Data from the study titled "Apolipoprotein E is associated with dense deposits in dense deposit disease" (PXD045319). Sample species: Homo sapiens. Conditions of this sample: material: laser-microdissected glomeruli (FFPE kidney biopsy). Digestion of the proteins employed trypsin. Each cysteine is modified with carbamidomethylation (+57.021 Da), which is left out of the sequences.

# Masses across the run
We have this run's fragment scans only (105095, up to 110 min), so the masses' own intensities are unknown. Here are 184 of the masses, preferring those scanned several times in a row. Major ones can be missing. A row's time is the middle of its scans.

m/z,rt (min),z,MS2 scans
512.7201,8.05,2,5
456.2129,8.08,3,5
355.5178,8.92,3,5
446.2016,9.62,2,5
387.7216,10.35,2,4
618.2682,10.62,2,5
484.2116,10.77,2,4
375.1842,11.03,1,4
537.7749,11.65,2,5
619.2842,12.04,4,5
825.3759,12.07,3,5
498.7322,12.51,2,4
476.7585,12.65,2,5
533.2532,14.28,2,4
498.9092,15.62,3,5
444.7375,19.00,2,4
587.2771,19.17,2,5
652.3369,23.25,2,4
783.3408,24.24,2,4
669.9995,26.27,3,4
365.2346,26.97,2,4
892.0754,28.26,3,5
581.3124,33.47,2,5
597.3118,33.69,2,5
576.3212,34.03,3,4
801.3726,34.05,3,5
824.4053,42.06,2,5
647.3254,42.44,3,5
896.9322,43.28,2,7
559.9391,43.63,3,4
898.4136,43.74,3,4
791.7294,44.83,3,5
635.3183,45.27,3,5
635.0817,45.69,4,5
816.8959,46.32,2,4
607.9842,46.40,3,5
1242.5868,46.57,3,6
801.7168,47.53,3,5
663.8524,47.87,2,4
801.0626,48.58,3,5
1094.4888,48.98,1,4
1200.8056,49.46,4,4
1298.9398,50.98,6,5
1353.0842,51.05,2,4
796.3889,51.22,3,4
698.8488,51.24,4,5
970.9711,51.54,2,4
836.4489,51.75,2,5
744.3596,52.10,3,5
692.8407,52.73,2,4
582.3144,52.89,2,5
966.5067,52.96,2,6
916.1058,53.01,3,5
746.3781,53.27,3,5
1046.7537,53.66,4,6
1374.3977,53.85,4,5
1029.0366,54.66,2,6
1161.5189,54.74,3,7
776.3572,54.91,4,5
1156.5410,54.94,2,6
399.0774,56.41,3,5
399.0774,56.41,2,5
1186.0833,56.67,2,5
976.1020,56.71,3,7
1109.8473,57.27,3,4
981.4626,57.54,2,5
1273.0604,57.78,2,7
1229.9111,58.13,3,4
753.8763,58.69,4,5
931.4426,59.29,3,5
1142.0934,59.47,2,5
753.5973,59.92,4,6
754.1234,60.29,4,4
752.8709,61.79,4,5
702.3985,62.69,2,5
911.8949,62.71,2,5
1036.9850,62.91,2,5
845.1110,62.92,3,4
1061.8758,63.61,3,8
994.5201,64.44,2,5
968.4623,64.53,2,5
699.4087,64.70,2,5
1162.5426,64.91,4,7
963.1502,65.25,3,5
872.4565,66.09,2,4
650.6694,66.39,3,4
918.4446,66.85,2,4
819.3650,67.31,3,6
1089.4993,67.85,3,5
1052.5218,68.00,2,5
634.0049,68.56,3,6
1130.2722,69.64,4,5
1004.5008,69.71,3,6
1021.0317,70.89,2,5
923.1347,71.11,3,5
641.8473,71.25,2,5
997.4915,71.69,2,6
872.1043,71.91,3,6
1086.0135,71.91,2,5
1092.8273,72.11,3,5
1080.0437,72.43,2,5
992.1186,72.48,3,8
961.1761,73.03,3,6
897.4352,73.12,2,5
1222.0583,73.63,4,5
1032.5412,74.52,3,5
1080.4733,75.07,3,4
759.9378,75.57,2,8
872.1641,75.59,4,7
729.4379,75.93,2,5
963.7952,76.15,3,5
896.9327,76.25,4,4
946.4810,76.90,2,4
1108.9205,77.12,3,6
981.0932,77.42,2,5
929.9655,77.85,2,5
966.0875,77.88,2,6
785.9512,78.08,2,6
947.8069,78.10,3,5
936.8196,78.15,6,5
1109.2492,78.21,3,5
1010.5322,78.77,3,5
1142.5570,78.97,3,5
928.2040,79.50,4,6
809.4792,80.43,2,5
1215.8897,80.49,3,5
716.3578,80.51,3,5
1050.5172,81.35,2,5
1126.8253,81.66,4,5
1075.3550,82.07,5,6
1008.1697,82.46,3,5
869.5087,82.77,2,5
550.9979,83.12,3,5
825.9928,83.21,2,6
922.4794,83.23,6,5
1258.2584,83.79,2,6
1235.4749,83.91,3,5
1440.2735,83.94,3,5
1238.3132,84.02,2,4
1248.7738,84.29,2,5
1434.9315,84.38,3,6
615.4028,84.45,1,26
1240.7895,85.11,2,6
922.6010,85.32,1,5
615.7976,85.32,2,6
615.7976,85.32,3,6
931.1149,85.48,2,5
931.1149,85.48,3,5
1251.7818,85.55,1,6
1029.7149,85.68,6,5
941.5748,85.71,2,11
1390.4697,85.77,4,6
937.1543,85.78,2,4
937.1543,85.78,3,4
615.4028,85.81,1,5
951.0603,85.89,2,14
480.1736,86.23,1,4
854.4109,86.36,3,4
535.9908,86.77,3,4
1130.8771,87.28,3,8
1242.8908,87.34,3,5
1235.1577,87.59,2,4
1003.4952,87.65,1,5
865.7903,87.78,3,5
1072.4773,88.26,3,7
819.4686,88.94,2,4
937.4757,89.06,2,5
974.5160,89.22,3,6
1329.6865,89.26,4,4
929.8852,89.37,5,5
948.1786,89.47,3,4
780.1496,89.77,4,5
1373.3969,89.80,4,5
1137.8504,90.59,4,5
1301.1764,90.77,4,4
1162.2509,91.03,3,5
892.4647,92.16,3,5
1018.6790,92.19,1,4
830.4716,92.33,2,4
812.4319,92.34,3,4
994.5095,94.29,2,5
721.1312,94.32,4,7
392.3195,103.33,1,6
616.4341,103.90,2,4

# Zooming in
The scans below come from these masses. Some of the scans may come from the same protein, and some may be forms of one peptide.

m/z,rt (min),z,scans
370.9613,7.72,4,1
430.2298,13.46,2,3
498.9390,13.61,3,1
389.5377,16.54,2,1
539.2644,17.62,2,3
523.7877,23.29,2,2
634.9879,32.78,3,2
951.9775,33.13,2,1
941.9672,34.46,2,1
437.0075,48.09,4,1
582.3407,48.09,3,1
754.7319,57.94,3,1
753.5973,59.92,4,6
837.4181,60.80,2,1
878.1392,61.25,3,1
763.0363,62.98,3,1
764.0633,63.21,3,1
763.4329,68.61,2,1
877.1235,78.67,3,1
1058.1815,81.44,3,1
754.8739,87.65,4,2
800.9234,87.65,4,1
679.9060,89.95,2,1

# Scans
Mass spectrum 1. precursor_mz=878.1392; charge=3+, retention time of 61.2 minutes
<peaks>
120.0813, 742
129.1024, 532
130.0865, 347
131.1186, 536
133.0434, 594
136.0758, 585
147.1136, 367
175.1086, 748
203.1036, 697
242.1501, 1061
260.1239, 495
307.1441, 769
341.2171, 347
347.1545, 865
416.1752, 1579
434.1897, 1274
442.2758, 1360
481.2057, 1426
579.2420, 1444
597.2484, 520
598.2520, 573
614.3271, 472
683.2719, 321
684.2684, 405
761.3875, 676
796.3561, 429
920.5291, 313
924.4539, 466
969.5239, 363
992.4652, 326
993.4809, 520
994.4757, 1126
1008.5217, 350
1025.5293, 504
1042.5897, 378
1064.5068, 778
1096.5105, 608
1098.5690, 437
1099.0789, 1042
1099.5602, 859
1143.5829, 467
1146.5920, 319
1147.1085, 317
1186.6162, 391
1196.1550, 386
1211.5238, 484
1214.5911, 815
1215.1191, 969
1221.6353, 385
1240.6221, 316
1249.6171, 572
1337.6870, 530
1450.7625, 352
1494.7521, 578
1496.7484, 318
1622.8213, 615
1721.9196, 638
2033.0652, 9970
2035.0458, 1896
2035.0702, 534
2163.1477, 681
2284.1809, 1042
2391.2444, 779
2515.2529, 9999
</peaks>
Fragment matches: {"147.1136": "y1 +K", "920.5291": "y8", "1337.6870": "y12", "1450.7625": "y13 +L", "1721.9196": "y16 +TGL", "1025.5293": "y19 2+ +DNV", "2163.1477": "y20 +L", "1146.5920": "y21 2+ +E", "2391.2444": "y22 +V", "242.1501": "b2 +LQ", "341.2171": "b3 +V", "129.1024": "y1-H2O", "130.0865": "y1-NH3", "2033.0652": "y19-NH3"}
Best match: LQVELDNVTGLLSQSDSKSSK(+42.01)LTK
Probability correct: 25%
Next best: LQVELDNVTGLLSQSDSK(+42.01)SSKLTK (confidence 15%)
The doubt is over which residue is modified.

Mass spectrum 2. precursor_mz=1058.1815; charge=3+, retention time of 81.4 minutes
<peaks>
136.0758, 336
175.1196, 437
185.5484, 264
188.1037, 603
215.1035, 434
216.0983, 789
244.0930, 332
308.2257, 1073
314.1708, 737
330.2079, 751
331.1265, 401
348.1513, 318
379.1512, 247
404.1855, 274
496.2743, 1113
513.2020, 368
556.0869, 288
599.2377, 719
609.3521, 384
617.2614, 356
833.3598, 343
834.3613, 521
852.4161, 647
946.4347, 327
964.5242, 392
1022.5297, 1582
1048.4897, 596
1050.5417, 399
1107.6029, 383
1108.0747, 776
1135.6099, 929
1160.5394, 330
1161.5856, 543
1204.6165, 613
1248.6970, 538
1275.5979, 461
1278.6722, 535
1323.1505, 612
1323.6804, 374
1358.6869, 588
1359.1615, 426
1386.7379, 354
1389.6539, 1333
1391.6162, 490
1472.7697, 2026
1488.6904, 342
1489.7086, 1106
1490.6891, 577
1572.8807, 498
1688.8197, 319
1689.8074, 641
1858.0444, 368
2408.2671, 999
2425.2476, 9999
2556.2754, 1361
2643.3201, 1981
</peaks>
Fragment matches: {"175.1196": "y1 +R", "852.4161": "y7", "1022.5297": "y9 +GI", "1135.6099": "y10 +L", "1248.6970": "y11 +L", "1472.7697": "y13 +SH", "2425.2476": "y22", "2556.2754": "y23 +M", "2643.3201": "y24 +S", "216.0983": "b2 +NT", "331.1265": "b3 +D", "617.2614": "b6 +QAS", "1204.6165": "y22-NH3 2+", "513.2020": "b5-NH3", "599.2377": "b6-H2O", "1490.6891": "b28-H2O 2+", "188.1037": "a2", "244.0930": "DQ internal"}
Best match: NTDQASMPDNTAAQK(+27.99)VSHLLGINVTDFTR
Probability correct: 35%

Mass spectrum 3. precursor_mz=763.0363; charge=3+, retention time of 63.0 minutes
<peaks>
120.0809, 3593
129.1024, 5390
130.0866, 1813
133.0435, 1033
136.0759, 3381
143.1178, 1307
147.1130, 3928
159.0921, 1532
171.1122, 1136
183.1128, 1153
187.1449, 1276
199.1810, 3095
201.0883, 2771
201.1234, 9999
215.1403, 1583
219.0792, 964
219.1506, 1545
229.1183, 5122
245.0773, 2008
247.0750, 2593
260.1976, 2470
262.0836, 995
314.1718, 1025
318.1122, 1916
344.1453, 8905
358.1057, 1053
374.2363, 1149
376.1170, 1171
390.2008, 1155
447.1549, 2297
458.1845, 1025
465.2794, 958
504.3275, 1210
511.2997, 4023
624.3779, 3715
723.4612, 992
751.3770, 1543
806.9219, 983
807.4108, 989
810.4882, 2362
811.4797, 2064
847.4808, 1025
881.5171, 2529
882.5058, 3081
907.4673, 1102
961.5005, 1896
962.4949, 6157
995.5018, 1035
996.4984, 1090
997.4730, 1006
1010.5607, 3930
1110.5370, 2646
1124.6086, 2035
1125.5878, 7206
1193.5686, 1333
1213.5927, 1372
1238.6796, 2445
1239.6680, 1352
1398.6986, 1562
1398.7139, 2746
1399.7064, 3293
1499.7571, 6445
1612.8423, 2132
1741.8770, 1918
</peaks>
Fragment matches: {"147.1130": "y1 +K", "260.1976": "y2 +L", "374.2363": "y3 +N", "511.2997": "y4 +H", "624.3779": "y5 +L", "723.4612": "y6 +V", "810.4882": "y7 +S", "881.5171": "y8 +A", "1010.5607": "y9 +E", "1125.5878": "y10 +N(+0.98)", "1238.6796": "y11 +L", "1398.6986": "y12 +C", "1499.7571": "y13 +T", "1612.8423": "y14 +L", "806.9219": "y14 2+", "1741.8770": "y15 +E", "229.1183": "b2 +VE", "344.1453": "b3 +D", "129.1024": "y1-H2O", "130.0866": "y1-NH3", "201.1234": "a2", "187.1449": "LT-CO internal", "201.0883": "AE internal", "215.1403": "LT internal", "219.0792": "DM-CO internal", "245.0773": "ED internal", "247.0750": "DM internal", "262.0836": "TC internal", "314.1718": "AEL internal", "318.1122": "DMA internal", "358.1057": "EDM-H2O internal", "376.1170": "EDM internal", "447.1549": "EDMA internal", "133.0435": "immonium C(cam)"}
Best match: VEDMAELTCLN(+0.98)EASVLHNLK
Probability correct: 98%

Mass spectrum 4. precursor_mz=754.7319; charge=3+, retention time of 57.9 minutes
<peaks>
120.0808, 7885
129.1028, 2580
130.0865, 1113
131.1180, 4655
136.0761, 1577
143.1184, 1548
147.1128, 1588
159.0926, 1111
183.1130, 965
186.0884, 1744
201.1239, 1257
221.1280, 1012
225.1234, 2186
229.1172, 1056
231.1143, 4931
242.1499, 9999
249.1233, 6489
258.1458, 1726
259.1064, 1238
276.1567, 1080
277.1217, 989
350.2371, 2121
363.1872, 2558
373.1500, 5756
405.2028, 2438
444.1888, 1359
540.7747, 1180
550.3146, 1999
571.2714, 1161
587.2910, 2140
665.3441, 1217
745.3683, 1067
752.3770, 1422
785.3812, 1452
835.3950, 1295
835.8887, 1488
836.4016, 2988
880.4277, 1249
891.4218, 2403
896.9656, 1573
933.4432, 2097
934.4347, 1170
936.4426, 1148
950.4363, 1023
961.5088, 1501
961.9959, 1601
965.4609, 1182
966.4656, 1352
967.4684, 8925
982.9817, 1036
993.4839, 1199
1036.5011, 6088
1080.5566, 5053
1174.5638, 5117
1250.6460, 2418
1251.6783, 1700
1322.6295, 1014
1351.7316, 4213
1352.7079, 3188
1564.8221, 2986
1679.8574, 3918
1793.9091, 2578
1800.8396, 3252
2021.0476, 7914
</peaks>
Fragment matches: {"147.1128": "y1 +K", "550.3146": "y5", "665.3441": "y6 +D", "752.3770": "y7 +S", "880.4277": "y8 +Q", "967.4684": "y9 +S", "1080.5566": "y10 +L", "540.7747": "y10 2+", "1250.6460": "y12 +GL", "1351.7316": "y13 +T", "1564.8221": "y15 +NV", "1679.8574": "y16 +D", "896.9656": "y17 2+ +L", "2021.0476": "y19 +VE", "242.1499": "b2 +LQ", "129.1028": "y1-H2O", "130.0865": "y1-NH3", "950.4363": "y9-NH3", "225.1234": "b2-NH3", "258.1458": "VTG internal"}
Best match: LQVELDNVTGLLSQSDSK(+14.02)SSK
Probability correct: 85%

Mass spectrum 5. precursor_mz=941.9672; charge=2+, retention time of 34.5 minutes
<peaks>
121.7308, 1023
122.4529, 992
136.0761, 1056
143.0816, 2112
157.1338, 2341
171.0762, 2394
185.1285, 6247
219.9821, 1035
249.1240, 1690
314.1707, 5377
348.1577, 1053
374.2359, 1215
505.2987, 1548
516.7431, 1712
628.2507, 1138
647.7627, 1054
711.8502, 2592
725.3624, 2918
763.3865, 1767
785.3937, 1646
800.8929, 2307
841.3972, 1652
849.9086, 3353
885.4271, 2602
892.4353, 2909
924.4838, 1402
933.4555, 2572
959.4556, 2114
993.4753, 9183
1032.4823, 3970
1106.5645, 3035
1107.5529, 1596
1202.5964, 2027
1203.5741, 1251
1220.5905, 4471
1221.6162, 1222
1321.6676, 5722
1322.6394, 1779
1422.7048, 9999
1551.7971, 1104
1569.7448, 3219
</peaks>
Fragment matches: {"505.2987": "y4", "763.3865": "y6 +EE", "892.4353": "y7 +E", "993.4753": "y8 +T", "1106.5645": "y9 +L", "1220.5905": "y10 +N", "1321.6676": "y11 +T", "1422.7048": "y12 +T", "711.8502": "y12 2+", "1569.7448": "y13 +F", "785.3937": "y13 2+", "849.9086": "y14 2+ +E", "885.4271": "y15 2+ +A", "185.1285": "b2 +IA", "314.1707": "b3 +E", "1202.5964": "y10-H2O", "1203.5741": "y10-NH3", "841.3972": "y14-NH3 2+", "157.1338": "a2", "933.4555": "precursor-NH3 2+", "249.1240": "FT internal", "348.1577": "AEF internal"}
Best match: IAEFTTNLTEEEEK(+14.02)SK
Probability correct: 60%
Next best: IAEFTTNLTEEEE(+14.02)KSK (confidence 20%); IAEFTTNLTEEEEKSK(+14.02) (confidence 5%)
The doubt is over which residue is modified.

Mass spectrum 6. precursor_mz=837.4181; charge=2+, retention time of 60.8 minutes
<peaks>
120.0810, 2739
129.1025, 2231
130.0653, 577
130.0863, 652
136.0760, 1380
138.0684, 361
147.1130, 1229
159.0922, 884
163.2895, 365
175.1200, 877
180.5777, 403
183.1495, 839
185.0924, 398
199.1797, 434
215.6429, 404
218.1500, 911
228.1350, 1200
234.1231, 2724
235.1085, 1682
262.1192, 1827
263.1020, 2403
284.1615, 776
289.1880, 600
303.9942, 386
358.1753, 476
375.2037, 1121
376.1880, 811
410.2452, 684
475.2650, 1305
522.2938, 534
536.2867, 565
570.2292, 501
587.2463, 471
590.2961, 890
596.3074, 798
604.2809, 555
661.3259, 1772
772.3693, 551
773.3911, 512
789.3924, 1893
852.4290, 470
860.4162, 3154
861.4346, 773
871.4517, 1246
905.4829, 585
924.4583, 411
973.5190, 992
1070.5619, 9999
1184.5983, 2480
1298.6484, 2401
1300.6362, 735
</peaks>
Fragment matches: {"147.1130": "y1 +K", "218.1500": "y2 +A", "289.1880": "y3 +A", "475.2650": "y4 +W", "590.2961": "y5 +D", "661.3259": "y6 +A", "789.3924": "y7 +Q", "860.4162": "y8 +A", "973.5190": "y9 +L", "1070.5619": "y10 +P", "1184.5983": "y11 +N", "1298.6484": "y12 +N", "263.1020": "b2 +N(+0.98)F", "376.1880": "b3 +I", "604.2809": "b5 +NN", "129.1025": "y1-H2O", "130.0863": "y1-NH3", "772.3693": "y7-NH3", "358.1753": "b3-H2O", "587.2463": "b5-NH3", "235.1085": "a2", "228.1350": "IN internal", "375.2037": "FIN internal", "596.3074": "PLAQAD internal", "120.0810": "immonium F", "159.0922": "immonium W"}
Best match: N(+0.98)FINNPLAQADWAAK
Probability correct: 95%

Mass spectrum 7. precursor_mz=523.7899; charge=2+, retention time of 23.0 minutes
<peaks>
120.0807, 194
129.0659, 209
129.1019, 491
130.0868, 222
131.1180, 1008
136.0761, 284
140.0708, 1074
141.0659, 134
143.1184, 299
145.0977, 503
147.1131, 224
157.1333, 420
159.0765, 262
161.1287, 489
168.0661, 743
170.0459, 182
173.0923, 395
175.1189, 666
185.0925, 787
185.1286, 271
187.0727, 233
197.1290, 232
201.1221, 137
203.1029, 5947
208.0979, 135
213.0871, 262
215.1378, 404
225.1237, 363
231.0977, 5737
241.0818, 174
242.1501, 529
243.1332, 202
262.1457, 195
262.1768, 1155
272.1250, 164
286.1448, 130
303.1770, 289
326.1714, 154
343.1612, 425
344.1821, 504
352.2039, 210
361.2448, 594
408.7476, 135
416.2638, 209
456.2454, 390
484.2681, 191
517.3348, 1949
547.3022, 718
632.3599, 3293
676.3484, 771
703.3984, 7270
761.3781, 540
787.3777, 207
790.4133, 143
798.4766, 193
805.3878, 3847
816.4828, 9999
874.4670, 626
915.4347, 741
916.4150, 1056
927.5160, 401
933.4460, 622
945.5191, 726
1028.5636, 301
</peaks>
Fragment matches: {"147.1131": "y1 +K", "517.3348": "y4 +K(+42.01)VT", "632.3599": "y5 +D", "703.3984": "y6 +A", "352.2039": "y6 2+", "816.4828": "y7 +L", "408.7476": "y7 2+", "945.5191": "y8 +E", "231.0977": "b2 +TE", "344.1821": "b3 +L", "129.1019": "y1-H2O", "130.0868": "y1-NH3", "798.4766": "y7-H2O", "927.5160": "y8-H2O", "213.0871": "b2-H2O", "326.1714": "b3-H2O", "203.1029": "a2", "157.1333": "LA-CO internal", "159.0765": "AD-CO internal", "185.1286": "LA internal", "187.0727": "AD internal", "201.1221": "VT internal", "215.1378": "EL-CO internal", "225.1237": "EL-H2O internal", "243.1332": "EL internal", "456.2454": "ADK(+42.01)V internal", "143.1184": "immonium K(ac)"}
Best match: TELADK(+42.01)VTK
Probability correct: 90%

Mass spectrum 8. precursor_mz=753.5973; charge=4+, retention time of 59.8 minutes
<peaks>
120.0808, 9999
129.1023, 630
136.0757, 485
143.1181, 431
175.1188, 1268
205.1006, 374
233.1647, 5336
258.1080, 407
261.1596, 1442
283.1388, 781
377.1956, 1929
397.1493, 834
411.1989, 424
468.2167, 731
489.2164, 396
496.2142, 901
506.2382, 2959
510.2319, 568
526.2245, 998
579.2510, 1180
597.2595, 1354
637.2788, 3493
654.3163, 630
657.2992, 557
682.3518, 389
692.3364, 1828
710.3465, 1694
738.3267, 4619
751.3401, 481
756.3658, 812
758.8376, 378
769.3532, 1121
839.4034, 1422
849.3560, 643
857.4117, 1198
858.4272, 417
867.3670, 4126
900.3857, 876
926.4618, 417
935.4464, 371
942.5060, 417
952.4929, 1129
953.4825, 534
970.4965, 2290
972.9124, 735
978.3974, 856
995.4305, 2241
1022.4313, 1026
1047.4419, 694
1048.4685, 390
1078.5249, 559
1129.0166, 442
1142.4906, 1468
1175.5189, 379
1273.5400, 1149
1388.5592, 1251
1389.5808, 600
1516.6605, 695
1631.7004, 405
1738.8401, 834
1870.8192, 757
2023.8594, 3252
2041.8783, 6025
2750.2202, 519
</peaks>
Fragment matches: {"175.1188": "y1 +R", "377.1956": "y3 +AM", "506.2382": "y4 +E", "637.2788": "y5 +M", "738.3267": "y6 +T", "867.3670": "y7 +E", "995.4305": "y8 +Q", "1142.4906": "y9 +F", "1273.5400": "y10 +M", "1388.5592": "y11 +D", "1516.6605": "y12 +K", "758.8376": "y12 2+", "1631.7004": "y13 +D", "972.9124": "y16 2+ +GQQ", "2041.8783": "y17 +P", "261.1596": "b2 +FL", "657.2992": "b6", "756.3658": "b7 +V", "857.4117": "b8 +T", "970.4965": "b9 +I", "1738.8401": "b16", "935.4464": "b17 2+ +M", "489.2164": "y4-NH3", "849.3560": "y7-H2O", "978.3974": "y8-NH3", "2023.8594": "y17-H2O", "839.4034": "b8-H2O", "952.4929": "b9-H2O", "953.4825": "b9-NH3", "1129.0166": "b20-NH3 2+", "233.1647": "a2", "942.5060": "a9", "258.1080": "QE internal", "283.1388": "PGQ internal", "397.1493": "SN(+0.98)GH internal", "411.1989": "PGQQ internal", "526.2245": "PGQQD internal", "654.3163": "PGQQDK internal", "120.0808": "immonium F"}
Best match: FLSN(+0.98)GHVTIPGQQDKDMFQETMEAMR
Probability correct: 95%

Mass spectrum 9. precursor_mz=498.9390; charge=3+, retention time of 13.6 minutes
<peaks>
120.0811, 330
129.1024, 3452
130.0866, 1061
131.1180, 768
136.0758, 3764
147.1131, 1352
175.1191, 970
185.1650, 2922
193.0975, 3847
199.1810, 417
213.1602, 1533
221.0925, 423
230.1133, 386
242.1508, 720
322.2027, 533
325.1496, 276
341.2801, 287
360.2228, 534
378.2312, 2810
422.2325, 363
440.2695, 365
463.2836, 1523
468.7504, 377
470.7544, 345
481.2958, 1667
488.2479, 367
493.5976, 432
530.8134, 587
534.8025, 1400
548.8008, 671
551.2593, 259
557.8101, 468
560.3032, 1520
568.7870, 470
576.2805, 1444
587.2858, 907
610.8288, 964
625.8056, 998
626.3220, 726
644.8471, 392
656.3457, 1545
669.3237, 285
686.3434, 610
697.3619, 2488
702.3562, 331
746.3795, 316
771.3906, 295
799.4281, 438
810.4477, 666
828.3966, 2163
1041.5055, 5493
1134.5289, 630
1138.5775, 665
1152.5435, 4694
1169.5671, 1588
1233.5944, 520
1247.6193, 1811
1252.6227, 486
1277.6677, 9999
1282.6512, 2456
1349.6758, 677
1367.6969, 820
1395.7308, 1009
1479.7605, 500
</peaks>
Fragment matches: {"175.1191": "y1 +R", "440.2695": "y3 +HK", "656.3457": "y5 +SE", "828.3966": "y7 +GD", "1041.5055": "y9 +GK(+27.99)", "1169.5671": "y10 +Q", "1282.6512": "y11 +L", "1395.7308": "y12 +L", "213.1602": "b2 +VL", "1152.5435": "y10-NH3", "576.2805": "y10-H2O 2+", "185.1650": "a2"}
Best match: VLLQGK(+27.99)GDSEHKR
Probability correct: 85%

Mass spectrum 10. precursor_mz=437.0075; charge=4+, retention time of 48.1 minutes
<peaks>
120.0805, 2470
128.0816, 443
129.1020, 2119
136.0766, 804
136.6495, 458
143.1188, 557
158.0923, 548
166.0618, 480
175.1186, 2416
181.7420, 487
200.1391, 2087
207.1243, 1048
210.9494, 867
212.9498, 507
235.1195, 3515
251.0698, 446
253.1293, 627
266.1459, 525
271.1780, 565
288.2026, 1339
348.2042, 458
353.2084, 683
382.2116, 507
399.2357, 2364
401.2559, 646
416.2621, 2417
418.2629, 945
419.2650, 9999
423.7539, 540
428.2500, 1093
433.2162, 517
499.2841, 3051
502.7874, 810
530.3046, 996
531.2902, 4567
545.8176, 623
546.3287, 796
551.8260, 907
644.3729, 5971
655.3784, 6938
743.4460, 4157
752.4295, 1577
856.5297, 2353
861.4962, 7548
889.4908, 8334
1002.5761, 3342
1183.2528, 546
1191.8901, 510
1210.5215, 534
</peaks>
Fragment matches: {"175.1186": "y1 +R", "288.2026": "y2 +L", "416.2621": "y3 +Q", "531.2902": "y4 +D", "266.1459": "y4 2+", "644.3729": "y5 +L", "743.4460": "y6 +V", "856.5297": "y7 +L", "545.8176": "y9 2+ +PH", "200.1391": "b2 +KA", "655.3784": "b6", "752.4295": "b7 +P", "889.4908": "b8 +H", "1002.5761": "b9 +L", "158.0923": "y1-NH3", "271.1780": "y2-NH3", "399.2357": "y3-NH3", "120.0805": "b3-H2O 2+", "861.4962": "a8", "207.1243": "PH-CO internal", "235.1195": "PH internal", "348.2042": "PHL internal", "143.1188": "immonium K(ac)"}
Best match: KAGK(+42.01)LDPHLVLDQLR
Probability correct: 85%

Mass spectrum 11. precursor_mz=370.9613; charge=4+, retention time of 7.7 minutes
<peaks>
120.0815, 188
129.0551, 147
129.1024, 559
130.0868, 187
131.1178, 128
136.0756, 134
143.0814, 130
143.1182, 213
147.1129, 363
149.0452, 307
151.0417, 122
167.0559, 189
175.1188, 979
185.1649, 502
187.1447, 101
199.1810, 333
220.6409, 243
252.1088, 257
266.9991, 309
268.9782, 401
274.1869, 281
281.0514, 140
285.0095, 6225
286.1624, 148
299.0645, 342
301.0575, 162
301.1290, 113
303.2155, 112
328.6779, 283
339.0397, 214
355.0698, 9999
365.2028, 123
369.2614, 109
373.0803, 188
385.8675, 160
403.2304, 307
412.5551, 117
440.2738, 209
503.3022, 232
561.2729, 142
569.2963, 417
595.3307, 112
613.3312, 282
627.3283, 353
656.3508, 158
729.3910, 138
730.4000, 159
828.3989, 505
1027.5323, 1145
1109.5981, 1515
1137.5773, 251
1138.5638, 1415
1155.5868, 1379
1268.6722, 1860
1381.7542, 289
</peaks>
Against scan 9, this peptide measures about 13.98 Da lighter. The peaks in common include scan 9's y1, y3, y5 and y7. Moved by the same mass: scan 9's y9 to 1027.5323, y10 to 1155.5868, y11 to 1268.6722, y12 to 1381.7542.
Fragment matches: {"175.1188": "y1 +R", "303.2155": "y2 +K", "440.2738": "y3 +H", "220.6409": "y3 2+", "656.3508": "y5 +SE", "328.6779": "y5 2+", "828.3989": "y7 +GD", "1027.5323": "y9 +GK(+14.02)", "1155.5868": "y10 +Q", "385.8675": "y10 3+", "1268.6722": "y11 +L", "1381.7542": "y12 +L", "1137.5773": "y10-H2O", "1138.5638": "y10-NH3", "569.2963": "y10-H2O 2+", "185.1649": "a2"}
Best match: VLLQGK(+14.02)GDSEHKR
Probability correct: 85%

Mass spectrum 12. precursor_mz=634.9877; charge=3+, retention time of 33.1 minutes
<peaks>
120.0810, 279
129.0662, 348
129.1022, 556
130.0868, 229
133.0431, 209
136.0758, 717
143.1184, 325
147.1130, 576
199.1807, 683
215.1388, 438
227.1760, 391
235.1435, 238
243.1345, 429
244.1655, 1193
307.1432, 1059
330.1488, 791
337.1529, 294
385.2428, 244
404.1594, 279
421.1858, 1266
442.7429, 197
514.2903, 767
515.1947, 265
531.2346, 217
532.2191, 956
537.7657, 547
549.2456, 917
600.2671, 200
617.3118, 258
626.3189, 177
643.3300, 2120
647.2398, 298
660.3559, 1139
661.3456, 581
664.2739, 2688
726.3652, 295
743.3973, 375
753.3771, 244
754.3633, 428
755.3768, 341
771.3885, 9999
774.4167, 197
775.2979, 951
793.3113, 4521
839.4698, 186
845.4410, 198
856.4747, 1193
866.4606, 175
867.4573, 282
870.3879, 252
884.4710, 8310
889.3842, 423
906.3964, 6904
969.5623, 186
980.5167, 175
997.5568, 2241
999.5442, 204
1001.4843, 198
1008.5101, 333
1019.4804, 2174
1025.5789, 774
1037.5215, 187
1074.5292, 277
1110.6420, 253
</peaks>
Fragment matches: {"147.1130": "y1 +K", "307.1432": "y2 +C", "421.1858": "y3 +N", "549.2456": "y4 +Q", "664.2739": "y5 +D", "793.3113": "y6 +E", "906.3964": "y7 +L", "1019.4804": "y8 +I", "385.2428": "b3 +K(+14.02)LE", "514.2903": "b4 +E", "643.3300": "b5 +E", "771.3885": "b6 +Q", "884.4710": "b7 +I", "442.7429": "b7 2+", "997.5568": "b8 +I", "1110.6420": "b9 +L", "129.1022": "y1-H2O", "130.0868": "y1-NH3", "404.1594": "y3-NH3", "531.2346": "y4-H2O", "532.2191": "y4-NH3", "647.2398": "y5-NH3", "775.2979": "y6-H2O", "1001.4843": "y8-H2O", "753.3771": "b6-H2O", "754.3633": "b6-NH3", "866.4606": "b7-H2O", "743.3973": "a6", "856.4747": "a7", "969.5623": "a8", "199.1807": "II-CO internal", "215.1388": "LE-CO internal", "227.1760": "II internal", "243.1345": "LE internal", "133.0431": "immonium C(cam)"}
Best match: K(+14.02)LEEEQIILEDQNCK
Probability correct: 75%
Next best: KLE(+14.02)EEQIILEDQNCK (confidence 15%)
The doubt is over which residue is modified.

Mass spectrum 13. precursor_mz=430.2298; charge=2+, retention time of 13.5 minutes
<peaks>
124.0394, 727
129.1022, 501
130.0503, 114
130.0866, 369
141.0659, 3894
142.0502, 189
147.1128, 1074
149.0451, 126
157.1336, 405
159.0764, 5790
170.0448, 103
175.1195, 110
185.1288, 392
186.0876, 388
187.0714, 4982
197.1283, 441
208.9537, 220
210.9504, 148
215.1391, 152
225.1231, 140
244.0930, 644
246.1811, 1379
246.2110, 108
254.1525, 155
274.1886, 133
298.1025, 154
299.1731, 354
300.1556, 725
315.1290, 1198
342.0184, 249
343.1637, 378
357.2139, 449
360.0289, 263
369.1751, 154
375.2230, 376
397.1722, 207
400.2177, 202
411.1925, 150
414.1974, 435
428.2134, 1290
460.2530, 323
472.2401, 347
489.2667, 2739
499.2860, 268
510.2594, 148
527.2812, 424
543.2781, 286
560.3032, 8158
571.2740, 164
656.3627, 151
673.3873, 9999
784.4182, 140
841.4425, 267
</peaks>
Fragment matches: {"147.1128": "y1 +K", "246.1811": "y2 +V", "375.2230": "y3 +E", "489.2667": "y4 +N", "560.3032": "y5 +A", "673.3873": "y6 +L", "187.0714": "b2 +GE", "300.1556": "b3 +L", "129.1022": "y1-H2O", "130.0866": "y1-NH3", "357.2139": "y3-H2O", "472.2401": "y4-NH3", "543.2781": "y5-NH3", "656.3627": "y6-NH3", "784.4182": "y7-H2O", "159.0764": "a2", "157.1336": "LA-CO internal", "185.1288": "LA internal", "186.0876": "AN internal", "244.0930": "NE internal", "299.1731": "LAN internal", "315.1290": "ANE internal", "343.1637": "NEV internal", "414.1974": "ANEV internal", "428.2134": "ELAN internal"}
Best match: GELANEVK
Probability correct: 99%

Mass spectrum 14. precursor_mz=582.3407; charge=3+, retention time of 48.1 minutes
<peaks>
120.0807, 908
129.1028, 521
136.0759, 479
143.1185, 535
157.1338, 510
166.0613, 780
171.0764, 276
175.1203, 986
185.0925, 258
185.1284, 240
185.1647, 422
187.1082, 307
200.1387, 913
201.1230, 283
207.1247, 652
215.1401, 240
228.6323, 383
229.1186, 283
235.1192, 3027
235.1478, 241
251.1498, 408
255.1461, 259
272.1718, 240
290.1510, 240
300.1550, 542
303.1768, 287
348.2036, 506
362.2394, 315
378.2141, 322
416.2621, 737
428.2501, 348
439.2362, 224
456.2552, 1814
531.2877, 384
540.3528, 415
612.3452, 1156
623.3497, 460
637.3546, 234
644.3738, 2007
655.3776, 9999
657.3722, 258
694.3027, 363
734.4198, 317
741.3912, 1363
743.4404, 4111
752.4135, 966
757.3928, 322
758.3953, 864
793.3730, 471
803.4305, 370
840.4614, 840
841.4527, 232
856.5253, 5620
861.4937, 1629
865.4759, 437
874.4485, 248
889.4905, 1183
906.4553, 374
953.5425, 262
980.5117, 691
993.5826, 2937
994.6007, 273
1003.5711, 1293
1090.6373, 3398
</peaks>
The same neutral mass as scan 10, at another charge and at about the same time. Shared peaks include that scan's b6, b8, y1, y3, y4, y5, y6 and y7.
Fragment matches: {"175.1203": "y1 +R", "416.2621": "y3 +QL", "531.2877": "y4 +D", "644.3738": "y5 +L", "743.4404": "y6 +V", "856.5253": "y7 +L", "993.5826": "y8 +H", "1090.6373": "y9 +P", "200.1387": "b2 +KA", "540.3528": "b5 +GK(+42.01)L", "655.3776": "b6 +D", "889.4905": "b8 +PH", "120.0807": "b3-H2O 2+", "734.4198": "b7-H2O", "861.4937": "a8", "201.1230": "LD-CO internal", "207.1247": "PH-CO internal", "229.1186": "LD internal", "235.1192": "PH internal", "251.1498": "HL internal", "348.2036": "PHL internal", "143.1185": "immonium K(ac)"}
Best match: KAGK(+42.01)LDPHLVLDQLR
Probability correct: 80%
Next best: K(+42.01)AGKLDPHLVLDQLR (confidence 10%)
The doubt is over which residue is modified.

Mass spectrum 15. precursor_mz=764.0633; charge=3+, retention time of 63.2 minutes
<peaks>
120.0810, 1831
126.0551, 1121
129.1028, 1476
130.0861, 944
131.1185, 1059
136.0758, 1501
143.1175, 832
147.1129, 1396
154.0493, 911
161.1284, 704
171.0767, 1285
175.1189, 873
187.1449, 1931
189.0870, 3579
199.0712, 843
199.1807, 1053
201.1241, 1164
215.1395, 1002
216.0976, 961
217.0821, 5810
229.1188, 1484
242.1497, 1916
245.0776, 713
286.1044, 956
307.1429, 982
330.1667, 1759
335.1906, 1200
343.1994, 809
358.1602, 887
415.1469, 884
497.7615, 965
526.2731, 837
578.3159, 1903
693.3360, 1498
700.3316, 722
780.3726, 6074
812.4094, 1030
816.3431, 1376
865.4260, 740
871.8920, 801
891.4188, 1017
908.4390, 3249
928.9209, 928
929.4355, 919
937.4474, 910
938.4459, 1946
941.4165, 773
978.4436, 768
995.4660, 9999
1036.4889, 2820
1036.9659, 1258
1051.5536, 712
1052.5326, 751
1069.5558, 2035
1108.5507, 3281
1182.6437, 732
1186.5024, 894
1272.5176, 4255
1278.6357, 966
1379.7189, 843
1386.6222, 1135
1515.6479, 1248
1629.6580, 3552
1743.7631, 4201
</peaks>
Relative to scan 4, the neutral mass is about 27.99 Da heavier. The peaks in common include scan 4's b2 and y1. Moved by the same mass: that scan's y5 to 578.3159, y6 to 693.3360, y7 to 780.3726, y8 to 908.4390, y9 to 995.4660.
Fragment matches: {"147.1129": "y1 +K", "578.3159": "y5", "693.3360": "y6 +D", "780.3726": "y7 +S", "908.4390": "y8 +Q", "995.4660": "y9 +S", "1108.5507": "y10 +L", "1278.6357": "y12 +GL", "1379.7189": "y13 +T", "242.1497": "b2 +LQ", "812.4094": "b7", "1069.5558": "b10 +VTG", "1182.6437": "b11 +L", "129.1028": "y1-H2O", "130.0861": "y1-NH3", "891.4188": "y8-NH3", "978.4436": "y9-NH3", "1051.5536": "b10-H2O", "1052.5326": "b10-NH3", "358.1602": "ELD internal", "143.1175": "immonium K(ac)"}
Best match: LQVELDNVTGLLSQSDSK(+42.01)SSK
Probability correct: 90%

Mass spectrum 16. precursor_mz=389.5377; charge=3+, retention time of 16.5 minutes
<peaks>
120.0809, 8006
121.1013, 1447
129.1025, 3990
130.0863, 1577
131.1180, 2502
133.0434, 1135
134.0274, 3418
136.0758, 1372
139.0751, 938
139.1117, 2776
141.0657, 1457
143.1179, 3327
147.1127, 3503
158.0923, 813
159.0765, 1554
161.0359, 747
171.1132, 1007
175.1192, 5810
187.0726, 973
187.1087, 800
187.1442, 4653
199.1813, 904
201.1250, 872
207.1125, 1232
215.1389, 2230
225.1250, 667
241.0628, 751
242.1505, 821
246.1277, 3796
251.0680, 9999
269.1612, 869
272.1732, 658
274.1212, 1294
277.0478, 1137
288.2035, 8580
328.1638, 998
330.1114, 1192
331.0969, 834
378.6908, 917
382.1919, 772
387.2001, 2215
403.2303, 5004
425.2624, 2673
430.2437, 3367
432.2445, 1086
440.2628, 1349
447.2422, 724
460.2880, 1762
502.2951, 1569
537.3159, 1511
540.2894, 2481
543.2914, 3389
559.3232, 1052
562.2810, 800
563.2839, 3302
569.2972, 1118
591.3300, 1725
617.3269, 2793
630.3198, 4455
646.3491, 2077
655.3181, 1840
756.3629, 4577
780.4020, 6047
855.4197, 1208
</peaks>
Fragment matches: {"147.1127": "y1 +K", "432.2445": "y3 +EK(+27.99)", "569.2972": "y4 +H", "780.4020": "y6 +PN", "447.2422": "y7 2+ +I", "274.1212": "b2 +CI", "387.2001": "b3 +I", "129.1025": "y1-H2O", "130.0863": "y1-NH3", "382.1919": "y6-NH3 2+", "133.0434": "a1", "246.1277": "a2"}
Best match: CIIPNHEK(+27.99)K
Probability correct: 85%

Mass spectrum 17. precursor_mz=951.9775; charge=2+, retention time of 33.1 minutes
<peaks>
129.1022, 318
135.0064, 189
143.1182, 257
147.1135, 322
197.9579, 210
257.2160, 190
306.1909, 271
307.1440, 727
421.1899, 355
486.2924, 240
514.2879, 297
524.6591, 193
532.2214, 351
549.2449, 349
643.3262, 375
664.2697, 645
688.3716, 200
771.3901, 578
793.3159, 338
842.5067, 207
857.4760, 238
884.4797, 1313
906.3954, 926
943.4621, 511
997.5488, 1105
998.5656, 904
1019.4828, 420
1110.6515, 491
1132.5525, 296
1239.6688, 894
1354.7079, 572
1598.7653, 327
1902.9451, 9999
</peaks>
Fragment matches: {"147.1135": "y1 +K", "307.1440": "y2 +C", "421.1899": "y3 +N", "549.2449": "y4 +Q", "664.2697": "y5 +D", "793.3159": "y6 +E", "906.3954": "y7 +L", "1019.4828": "y8 +I", "1132.5525": "y9 +I", "514.2879": "b4", "643.3262": "b5 +E", "771.3901": "b6 +Q", "884.4797": "b7 +I", "997.5488": "b8 +I", "1110.6515": "b9 +L", "1239.6688": "b10 +E", "1354.7079": "b11 +D", "129.1022": "y1-H2O", "532.2214": "y4-NH3", "486.2924": "a4", "943.4621": "precursor-NH3 2+", "1902.9451": "precursor"}
Best match: K(+14.02)LEEEQIILEDQNCK
Probability correct: 70%
Next best: KLEE(+14.02)EQIILEDQNCK (confidence 10%); KLE(+14.02)EEQIILEDQNCK (confidence 10%)
The doubt is over which residue is modified.

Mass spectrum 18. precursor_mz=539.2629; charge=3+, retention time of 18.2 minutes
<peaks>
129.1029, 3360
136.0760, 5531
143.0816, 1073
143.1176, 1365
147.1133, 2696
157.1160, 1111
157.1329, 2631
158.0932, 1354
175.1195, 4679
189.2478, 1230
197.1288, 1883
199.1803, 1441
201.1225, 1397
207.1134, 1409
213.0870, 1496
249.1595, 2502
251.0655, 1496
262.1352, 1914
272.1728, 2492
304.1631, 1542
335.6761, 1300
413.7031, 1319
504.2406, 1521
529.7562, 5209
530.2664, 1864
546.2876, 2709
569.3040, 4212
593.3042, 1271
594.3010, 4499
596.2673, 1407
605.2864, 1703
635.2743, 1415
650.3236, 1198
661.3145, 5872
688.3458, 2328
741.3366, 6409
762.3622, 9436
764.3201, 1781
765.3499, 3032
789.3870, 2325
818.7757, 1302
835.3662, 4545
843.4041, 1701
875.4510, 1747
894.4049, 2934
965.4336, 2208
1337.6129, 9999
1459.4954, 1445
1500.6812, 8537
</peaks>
Fragment matches: {"175.1195": "y1 +R", "304.1631": "y2 +E", "546.2876": "y4 +LE", "661.3145": "y5 +D", "762.3622": "y6 +T", "875.4510": "y7 +I", "262.1352": "b4 2+", "594.3010": "b5 +A", "741.3366": "b6 +M(+15.99)", "158.0932": "y1-NH3"}
Best match: NK(+14.02)HEAM(+15.99)ITDLEER
Probability correct: 65%
Next best: NKHE(+14.02)AM(+15.99)ITDLEER (confidence 20%)
The doubt is over which residue is modified.

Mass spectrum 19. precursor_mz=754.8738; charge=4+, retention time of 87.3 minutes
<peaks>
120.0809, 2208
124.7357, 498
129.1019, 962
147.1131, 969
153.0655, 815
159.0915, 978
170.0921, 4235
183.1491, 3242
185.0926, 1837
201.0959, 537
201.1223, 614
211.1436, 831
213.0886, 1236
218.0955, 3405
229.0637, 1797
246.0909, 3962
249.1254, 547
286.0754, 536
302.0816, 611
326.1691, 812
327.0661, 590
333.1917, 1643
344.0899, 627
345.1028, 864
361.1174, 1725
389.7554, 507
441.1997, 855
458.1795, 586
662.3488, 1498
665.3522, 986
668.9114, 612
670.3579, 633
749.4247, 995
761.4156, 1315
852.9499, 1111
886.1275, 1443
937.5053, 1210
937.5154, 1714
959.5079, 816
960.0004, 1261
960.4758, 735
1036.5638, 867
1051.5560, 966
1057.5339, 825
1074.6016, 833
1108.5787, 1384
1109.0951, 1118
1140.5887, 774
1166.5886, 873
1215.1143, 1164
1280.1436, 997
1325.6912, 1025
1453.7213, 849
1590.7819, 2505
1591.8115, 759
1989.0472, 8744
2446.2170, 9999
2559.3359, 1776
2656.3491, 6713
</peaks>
Fragment matches: {"147.1131": "y1 +K", "333.1917": "y2 +W", "662.3488": "y5 +SEL", "761.4156": "y6 +V", "1036.5638": "y8 +KF", "1325.6912": "y11 +SSD", "1453.7213": "y12 +Q", "1590.7819": "y13 +H", "959.5079": "y16 2+ +TLL", "1989.0472": "y17 +A", "1051.5560": "y18 2+ +I", "1109.0951": "y19 2+ +N(+0.98)", "1166.5886": "y20 2+ +D", "2446.2170": "y21 +N", "2559.3359": "y22 +L", "1280.1436": "y22 2+", "2656.3491": "y23 +P", "886.1275": "y23 3+", "246.0909": "b2 +NM", "361.1174": "b3 +D", "458.1795": "b4 +P", "129.1019": "y1-H2O", "1215.1143": "y21-NH3 2+", "229.0637": "b2-NH3", "344.0899": "b3-NH3", "218.0955": "a2", "183.1491": "PL-CO internal", "185.0926": "DP-CO internal", "211.1436": "PL internal", "213.0886": "DP internal", "326.1691": "DPL internal", "345.1028": "NDN(+0.98) internal", "120.0809": "immonium F", "159.0915": "immonium W"}
Best match: NMDPLNDN(+0.98)IATLLHQSSDKFVSELWK
Probability correct: 70%
Next best: NMDPLN(+0.98)DNIATLLHQSSDKFVSELWK (confidence 25%)
The doubt is over which residue is modified.

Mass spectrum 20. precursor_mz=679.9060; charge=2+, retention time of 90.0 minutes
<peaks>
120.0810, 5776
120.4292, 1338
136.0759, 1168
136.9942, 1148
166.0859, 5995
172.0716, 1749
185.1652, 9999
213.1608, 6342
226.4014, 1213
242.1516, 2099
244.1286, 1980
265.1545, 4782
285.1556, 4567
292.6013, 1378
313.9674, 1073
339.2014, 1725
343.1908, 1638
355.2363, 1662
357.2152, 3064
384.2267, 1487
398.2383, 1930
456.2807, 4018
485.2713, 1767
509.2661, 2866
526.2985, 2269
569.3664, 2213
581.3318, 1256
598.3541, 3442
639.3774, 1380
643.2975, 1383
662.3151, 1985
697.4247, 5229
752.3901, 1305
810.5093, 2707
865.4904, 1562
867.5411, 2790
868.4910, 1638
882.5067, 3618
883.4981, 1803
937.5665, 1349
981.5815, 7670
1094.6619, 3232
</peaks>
Fragment matches: {"166.0859": "y1 +F", "265.1545": "y2 +V", "213.1608": "b2 +VI", "357.2152": "b4 +SG", "456.2807": "b5 +V", "569.3664": "b6 +L", "697.4247": "b7 +Q", "810.5093": "b8 +L", "867.5411": "b9 +G", "981.5815": "b10 +N", "1094.6619": "b11 +I", "339.2014": "b4-H2O", "185.1652": "a2", "172.0716": "GN internal", "242.1516": "LQ internal", "244.1286": "SGV internal", "285.1556": "LGN internal", "355.2363": "LQL internal", "384.2267": "GNIV internal", "398.2383": "GVLQ internal", "120.0810": "immonium F"}
Best match: VISGVLQLGNIVF
Probability correct: 99%

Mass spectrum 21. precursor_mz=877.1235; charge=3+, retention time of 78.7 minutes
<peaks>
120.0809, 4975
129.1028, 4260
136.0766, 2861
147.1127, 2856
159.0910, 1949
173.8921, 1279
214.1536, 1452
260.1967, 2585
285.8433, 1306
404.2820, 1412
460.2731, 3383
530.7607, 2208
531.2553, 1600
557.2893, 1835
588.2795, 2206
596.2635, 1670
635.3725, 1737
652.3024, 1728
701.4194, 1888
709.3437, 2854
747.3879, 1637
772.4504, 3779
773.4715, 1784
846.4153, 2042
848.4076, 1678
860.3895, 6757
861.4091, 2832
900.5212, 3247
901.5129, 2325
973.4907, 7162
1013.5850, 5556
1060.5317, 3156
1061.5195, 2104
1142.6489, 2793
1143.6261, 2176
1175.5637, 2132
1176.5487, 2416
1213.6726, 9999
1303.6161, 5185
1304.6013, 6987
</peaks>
Fragment matches: {"147.1127": "y1 +K", "260.1967": "y2 +L", "460.2731": "y4 +AE", "701.4194": "y6 +QI", "772.4504": "y7 +A", "900.5212": "y8 +Q", "1013.5850": "y9 +L", "1142.6489": "y10 +E", "1213.6726": "y11 +A", "557.2893": "b5", "860.3895": "b8 +STD", "973.4907": "b9 +L", "1060.5317": "b10 +S", "530.7607": "b10 2+", "1175.5637": "b11 +D", "588.2795": "b11 2+", "1303.6161": "b12 +Q", "652.3024": "b12 2+", "129.1028": "y1-H2O"}
Best match: KLE(+14.02)GDSTDLSDQIAELQAQIAELK
Probability correct: 45%
Next best: KLEGD(+14.02)STDLSDQIAELQAQIAELK (confidence 35%); K(+14.02)LEGDSTDLSDQIAELQAQIAELK (confidence 5%); KLEGDSTD(+14.02)LSDQIAELQAQIAELK (confidence 5%)
The doubt is over which residue is modified.

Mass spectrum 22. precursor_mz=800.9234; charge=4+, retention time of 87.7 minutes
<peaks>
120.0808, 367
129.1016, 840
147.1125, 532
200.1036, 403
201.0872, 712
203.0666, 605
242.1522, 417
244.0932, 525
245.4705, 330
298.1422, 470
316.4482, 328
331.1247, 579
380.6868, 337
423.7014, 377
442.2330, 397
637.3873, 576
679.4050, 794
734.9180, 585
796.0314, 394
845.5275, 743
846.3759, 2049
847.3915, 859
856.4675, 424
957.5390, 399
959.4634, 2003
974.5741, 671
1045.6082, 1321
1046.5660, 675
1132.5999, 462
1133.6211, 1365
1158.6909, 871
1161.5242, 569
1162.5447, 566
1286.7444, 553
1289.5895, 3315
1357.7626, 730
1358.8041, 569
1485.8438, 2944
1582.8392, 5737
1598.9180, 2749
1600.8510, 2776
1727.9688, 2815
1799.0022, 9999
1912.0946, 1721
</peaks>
Fragment matches: {"147.1125": "y1 +K", "845.5275": "y7", "974.5741": "y8 +E", "1045.6082": "y9 +A", "1158.6909": "y10 +I", "1286.7444": "y11 +Q", "1357.7626": "y12 +A", "679.4050": "y12 2+", "1485.8438": "y13 +Q", "1598.9180": "y14 +L", "1727.9688": "y15 +E", "1799.0022": "y16 +A", "1912.0946": "y17 +I", "846.3759": "b8", "423.7014": "b8 2+", "959.4634": "b9 +L", "1161.5242": "b11 +SD", "1289.5895": "b12 +Q", "129.1016": "y1-H2O", "957.5390": "y8-NH3", "734.9180": "y13-NH3 2+", "200.1036": "QA internal", "201.0872": "AE internal", "203.0666": "DS internal", "244.0932": "DQ internal", "331.1247": "SDQ internal"}
Best match: KLEGDSTDLSDQIAELQAQIAELK(+14.02)MQLAK
Probability correct: 80%

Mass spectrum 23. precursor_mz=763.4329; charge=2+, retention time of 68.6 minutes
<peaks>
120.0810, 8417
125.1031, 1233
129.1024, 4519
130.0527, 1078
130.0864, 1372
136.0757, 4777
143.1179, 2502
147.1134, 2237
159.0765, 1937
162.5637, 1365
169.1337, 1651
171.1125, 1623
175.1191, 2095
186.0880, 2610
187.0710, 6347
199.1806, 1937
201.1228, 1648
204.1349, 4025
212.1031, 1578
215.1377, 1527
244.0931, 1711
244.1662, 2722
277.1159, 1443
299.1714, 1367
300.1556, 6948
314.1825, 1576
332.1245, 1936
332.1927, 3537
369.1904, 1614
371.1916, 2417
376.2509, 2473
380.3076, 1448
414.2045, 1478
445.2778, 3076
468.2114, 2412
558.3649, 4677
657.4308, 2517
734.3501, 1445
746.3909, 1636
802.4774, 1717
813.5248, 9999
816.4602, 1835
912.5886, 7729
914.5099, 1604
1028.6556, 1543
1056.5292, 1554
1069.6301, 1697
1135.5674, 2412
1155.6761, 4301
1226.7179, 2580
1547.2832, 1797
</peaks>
Against scan 13, this peptide measures about 666.41 Da heavier. The peaks in common include that scan's b2, b3 and y1. Moved by the same mass: scan 13's y2 to 912.5886 (y8 here), y4 to 1155.6761 (y10 here), y5 to 1226.7179 (y11 here).
Fragment matches: {"147.1134": "y1 +K", "204.1349": "y2 +G", "332.1927": "y3 +Q", "445.2778": "y4 +L", "558.3649": "y5 +L", "657.4308": "y6 +V", "813.5248": "y7 +K(+27.99)", "912.5886": "y8 +V", "1155.6761": "y10 +NE", "1226.7179": "y11 +A", "187.0710": "b2 +GE", "300.1556": "b3 +L", "371.1916": "b4 +A", "129.1024": "y1-H2O", "130.0864": "y1-NH3", "314.1825": "y3-H2O", "468.2114": "b5-NH3", "159.0765": "a2", "186.0880": "AN internal", "244.0931": "NE internal", "299.1714": "LAN internal"}
Best match: GELANEVK(+27.99)VLLQGK
Probability correct: 90%

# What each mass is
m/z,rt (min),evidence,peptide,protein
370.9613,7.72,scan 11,VLLQGK(+14.02)GDSEHKR,MYH9
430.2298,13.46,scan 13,GELANEVK,MYH9
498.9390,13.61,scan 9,VLLQGK(+27.99)GDSEHKR,MYH9
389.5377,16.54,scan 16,CIIPNHEK(+27.99)K,MYH9
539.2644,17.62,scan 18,NK(+14.02)HEAM(+15.99)ITDLEER (site uncertain),MYH9
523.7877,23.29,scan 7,TELADK(+42.01)VTK,MYH9
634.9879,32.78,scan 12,K(+14.02)LEEEQIILEDQNCK (site uncertain),MYH9
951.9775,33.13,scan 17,K(+14.02)LEEEQIILEDQNCK (site uncertain),MYH9
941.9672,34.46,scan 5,IAEFTTNLTEEEEK(+14.02)SK (site uncertain),MYH9
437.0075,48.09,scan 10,KAGK(+42.01)LDPHLVLDQLR,MYH9
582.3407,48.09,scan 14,KAGK(+42.01)LDPHLVLDQLR (site uncertain),MYH9
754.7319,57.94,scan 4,LQVELDNVTGLLSQSDSK(+14.02)SSK,MYH9
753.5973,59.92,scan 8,FLSN(+0.98)GHVTIPGQQDKDMFQETMEAMR,MYH9
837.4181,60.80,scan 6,N(+0.98)FINNPLAQADWAAK,MYH9
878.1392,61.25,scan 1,LQVELDNVTGLLSQSDSKSSK(+42.01)LTK (only a guess),"MYH9, if the peptide is right"
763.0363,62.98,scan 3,VEDMAELTCLN(+0.98)EASVLHNLK,MYH9 (or a close relative)
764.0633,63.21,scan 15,LQVELDNVTGLLSQSDSK(+42.01)SSK,MYH9
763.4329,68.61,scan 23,GELANEVK(+27.99)VLLQGK,MYH9
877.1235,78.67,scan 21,KLE(+14.02)GDSTDLSDQIAELQAQIAELK (site uncertain),MYH9
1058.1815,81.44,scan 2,NTDQASMPDNTAAQK(+27.99)VSHLLGINVTDFTR (only a guess),"MYH9, if the peptide is right"
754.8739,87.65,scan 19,NMDPLNDN(+0.98)IATLLHQSSDKFVSELWK (site uncertain),MYH9
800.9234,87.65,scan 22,KLEGDSTDLSDQIAELQAQIAELK(+14.02)MQLAK (uncertain),"MYH9, if the peptide is right"
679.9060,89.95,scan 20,VISGVLQLGNIVF,MYH9

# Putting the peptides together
- Scans 3, 4, 5, 6, 7, 8, 9, 10, 11, 12, 13, 14, 15, 16, 17, 18, 19, 20, 21 and 23: 16 peptides of Myosin-9 (MYH9, P35579). These scans cover residues 15-29, 83-102, 302-327, 342-354, 588-613, 671-693, 975-989, 1001-1016, 1023-1035, 1052-1075, 1227-1247 and 1269-1298 of its 1960 residues. 1 of the peptides could also come from a close relative. Scans 1, 2 and 22 may belong here too.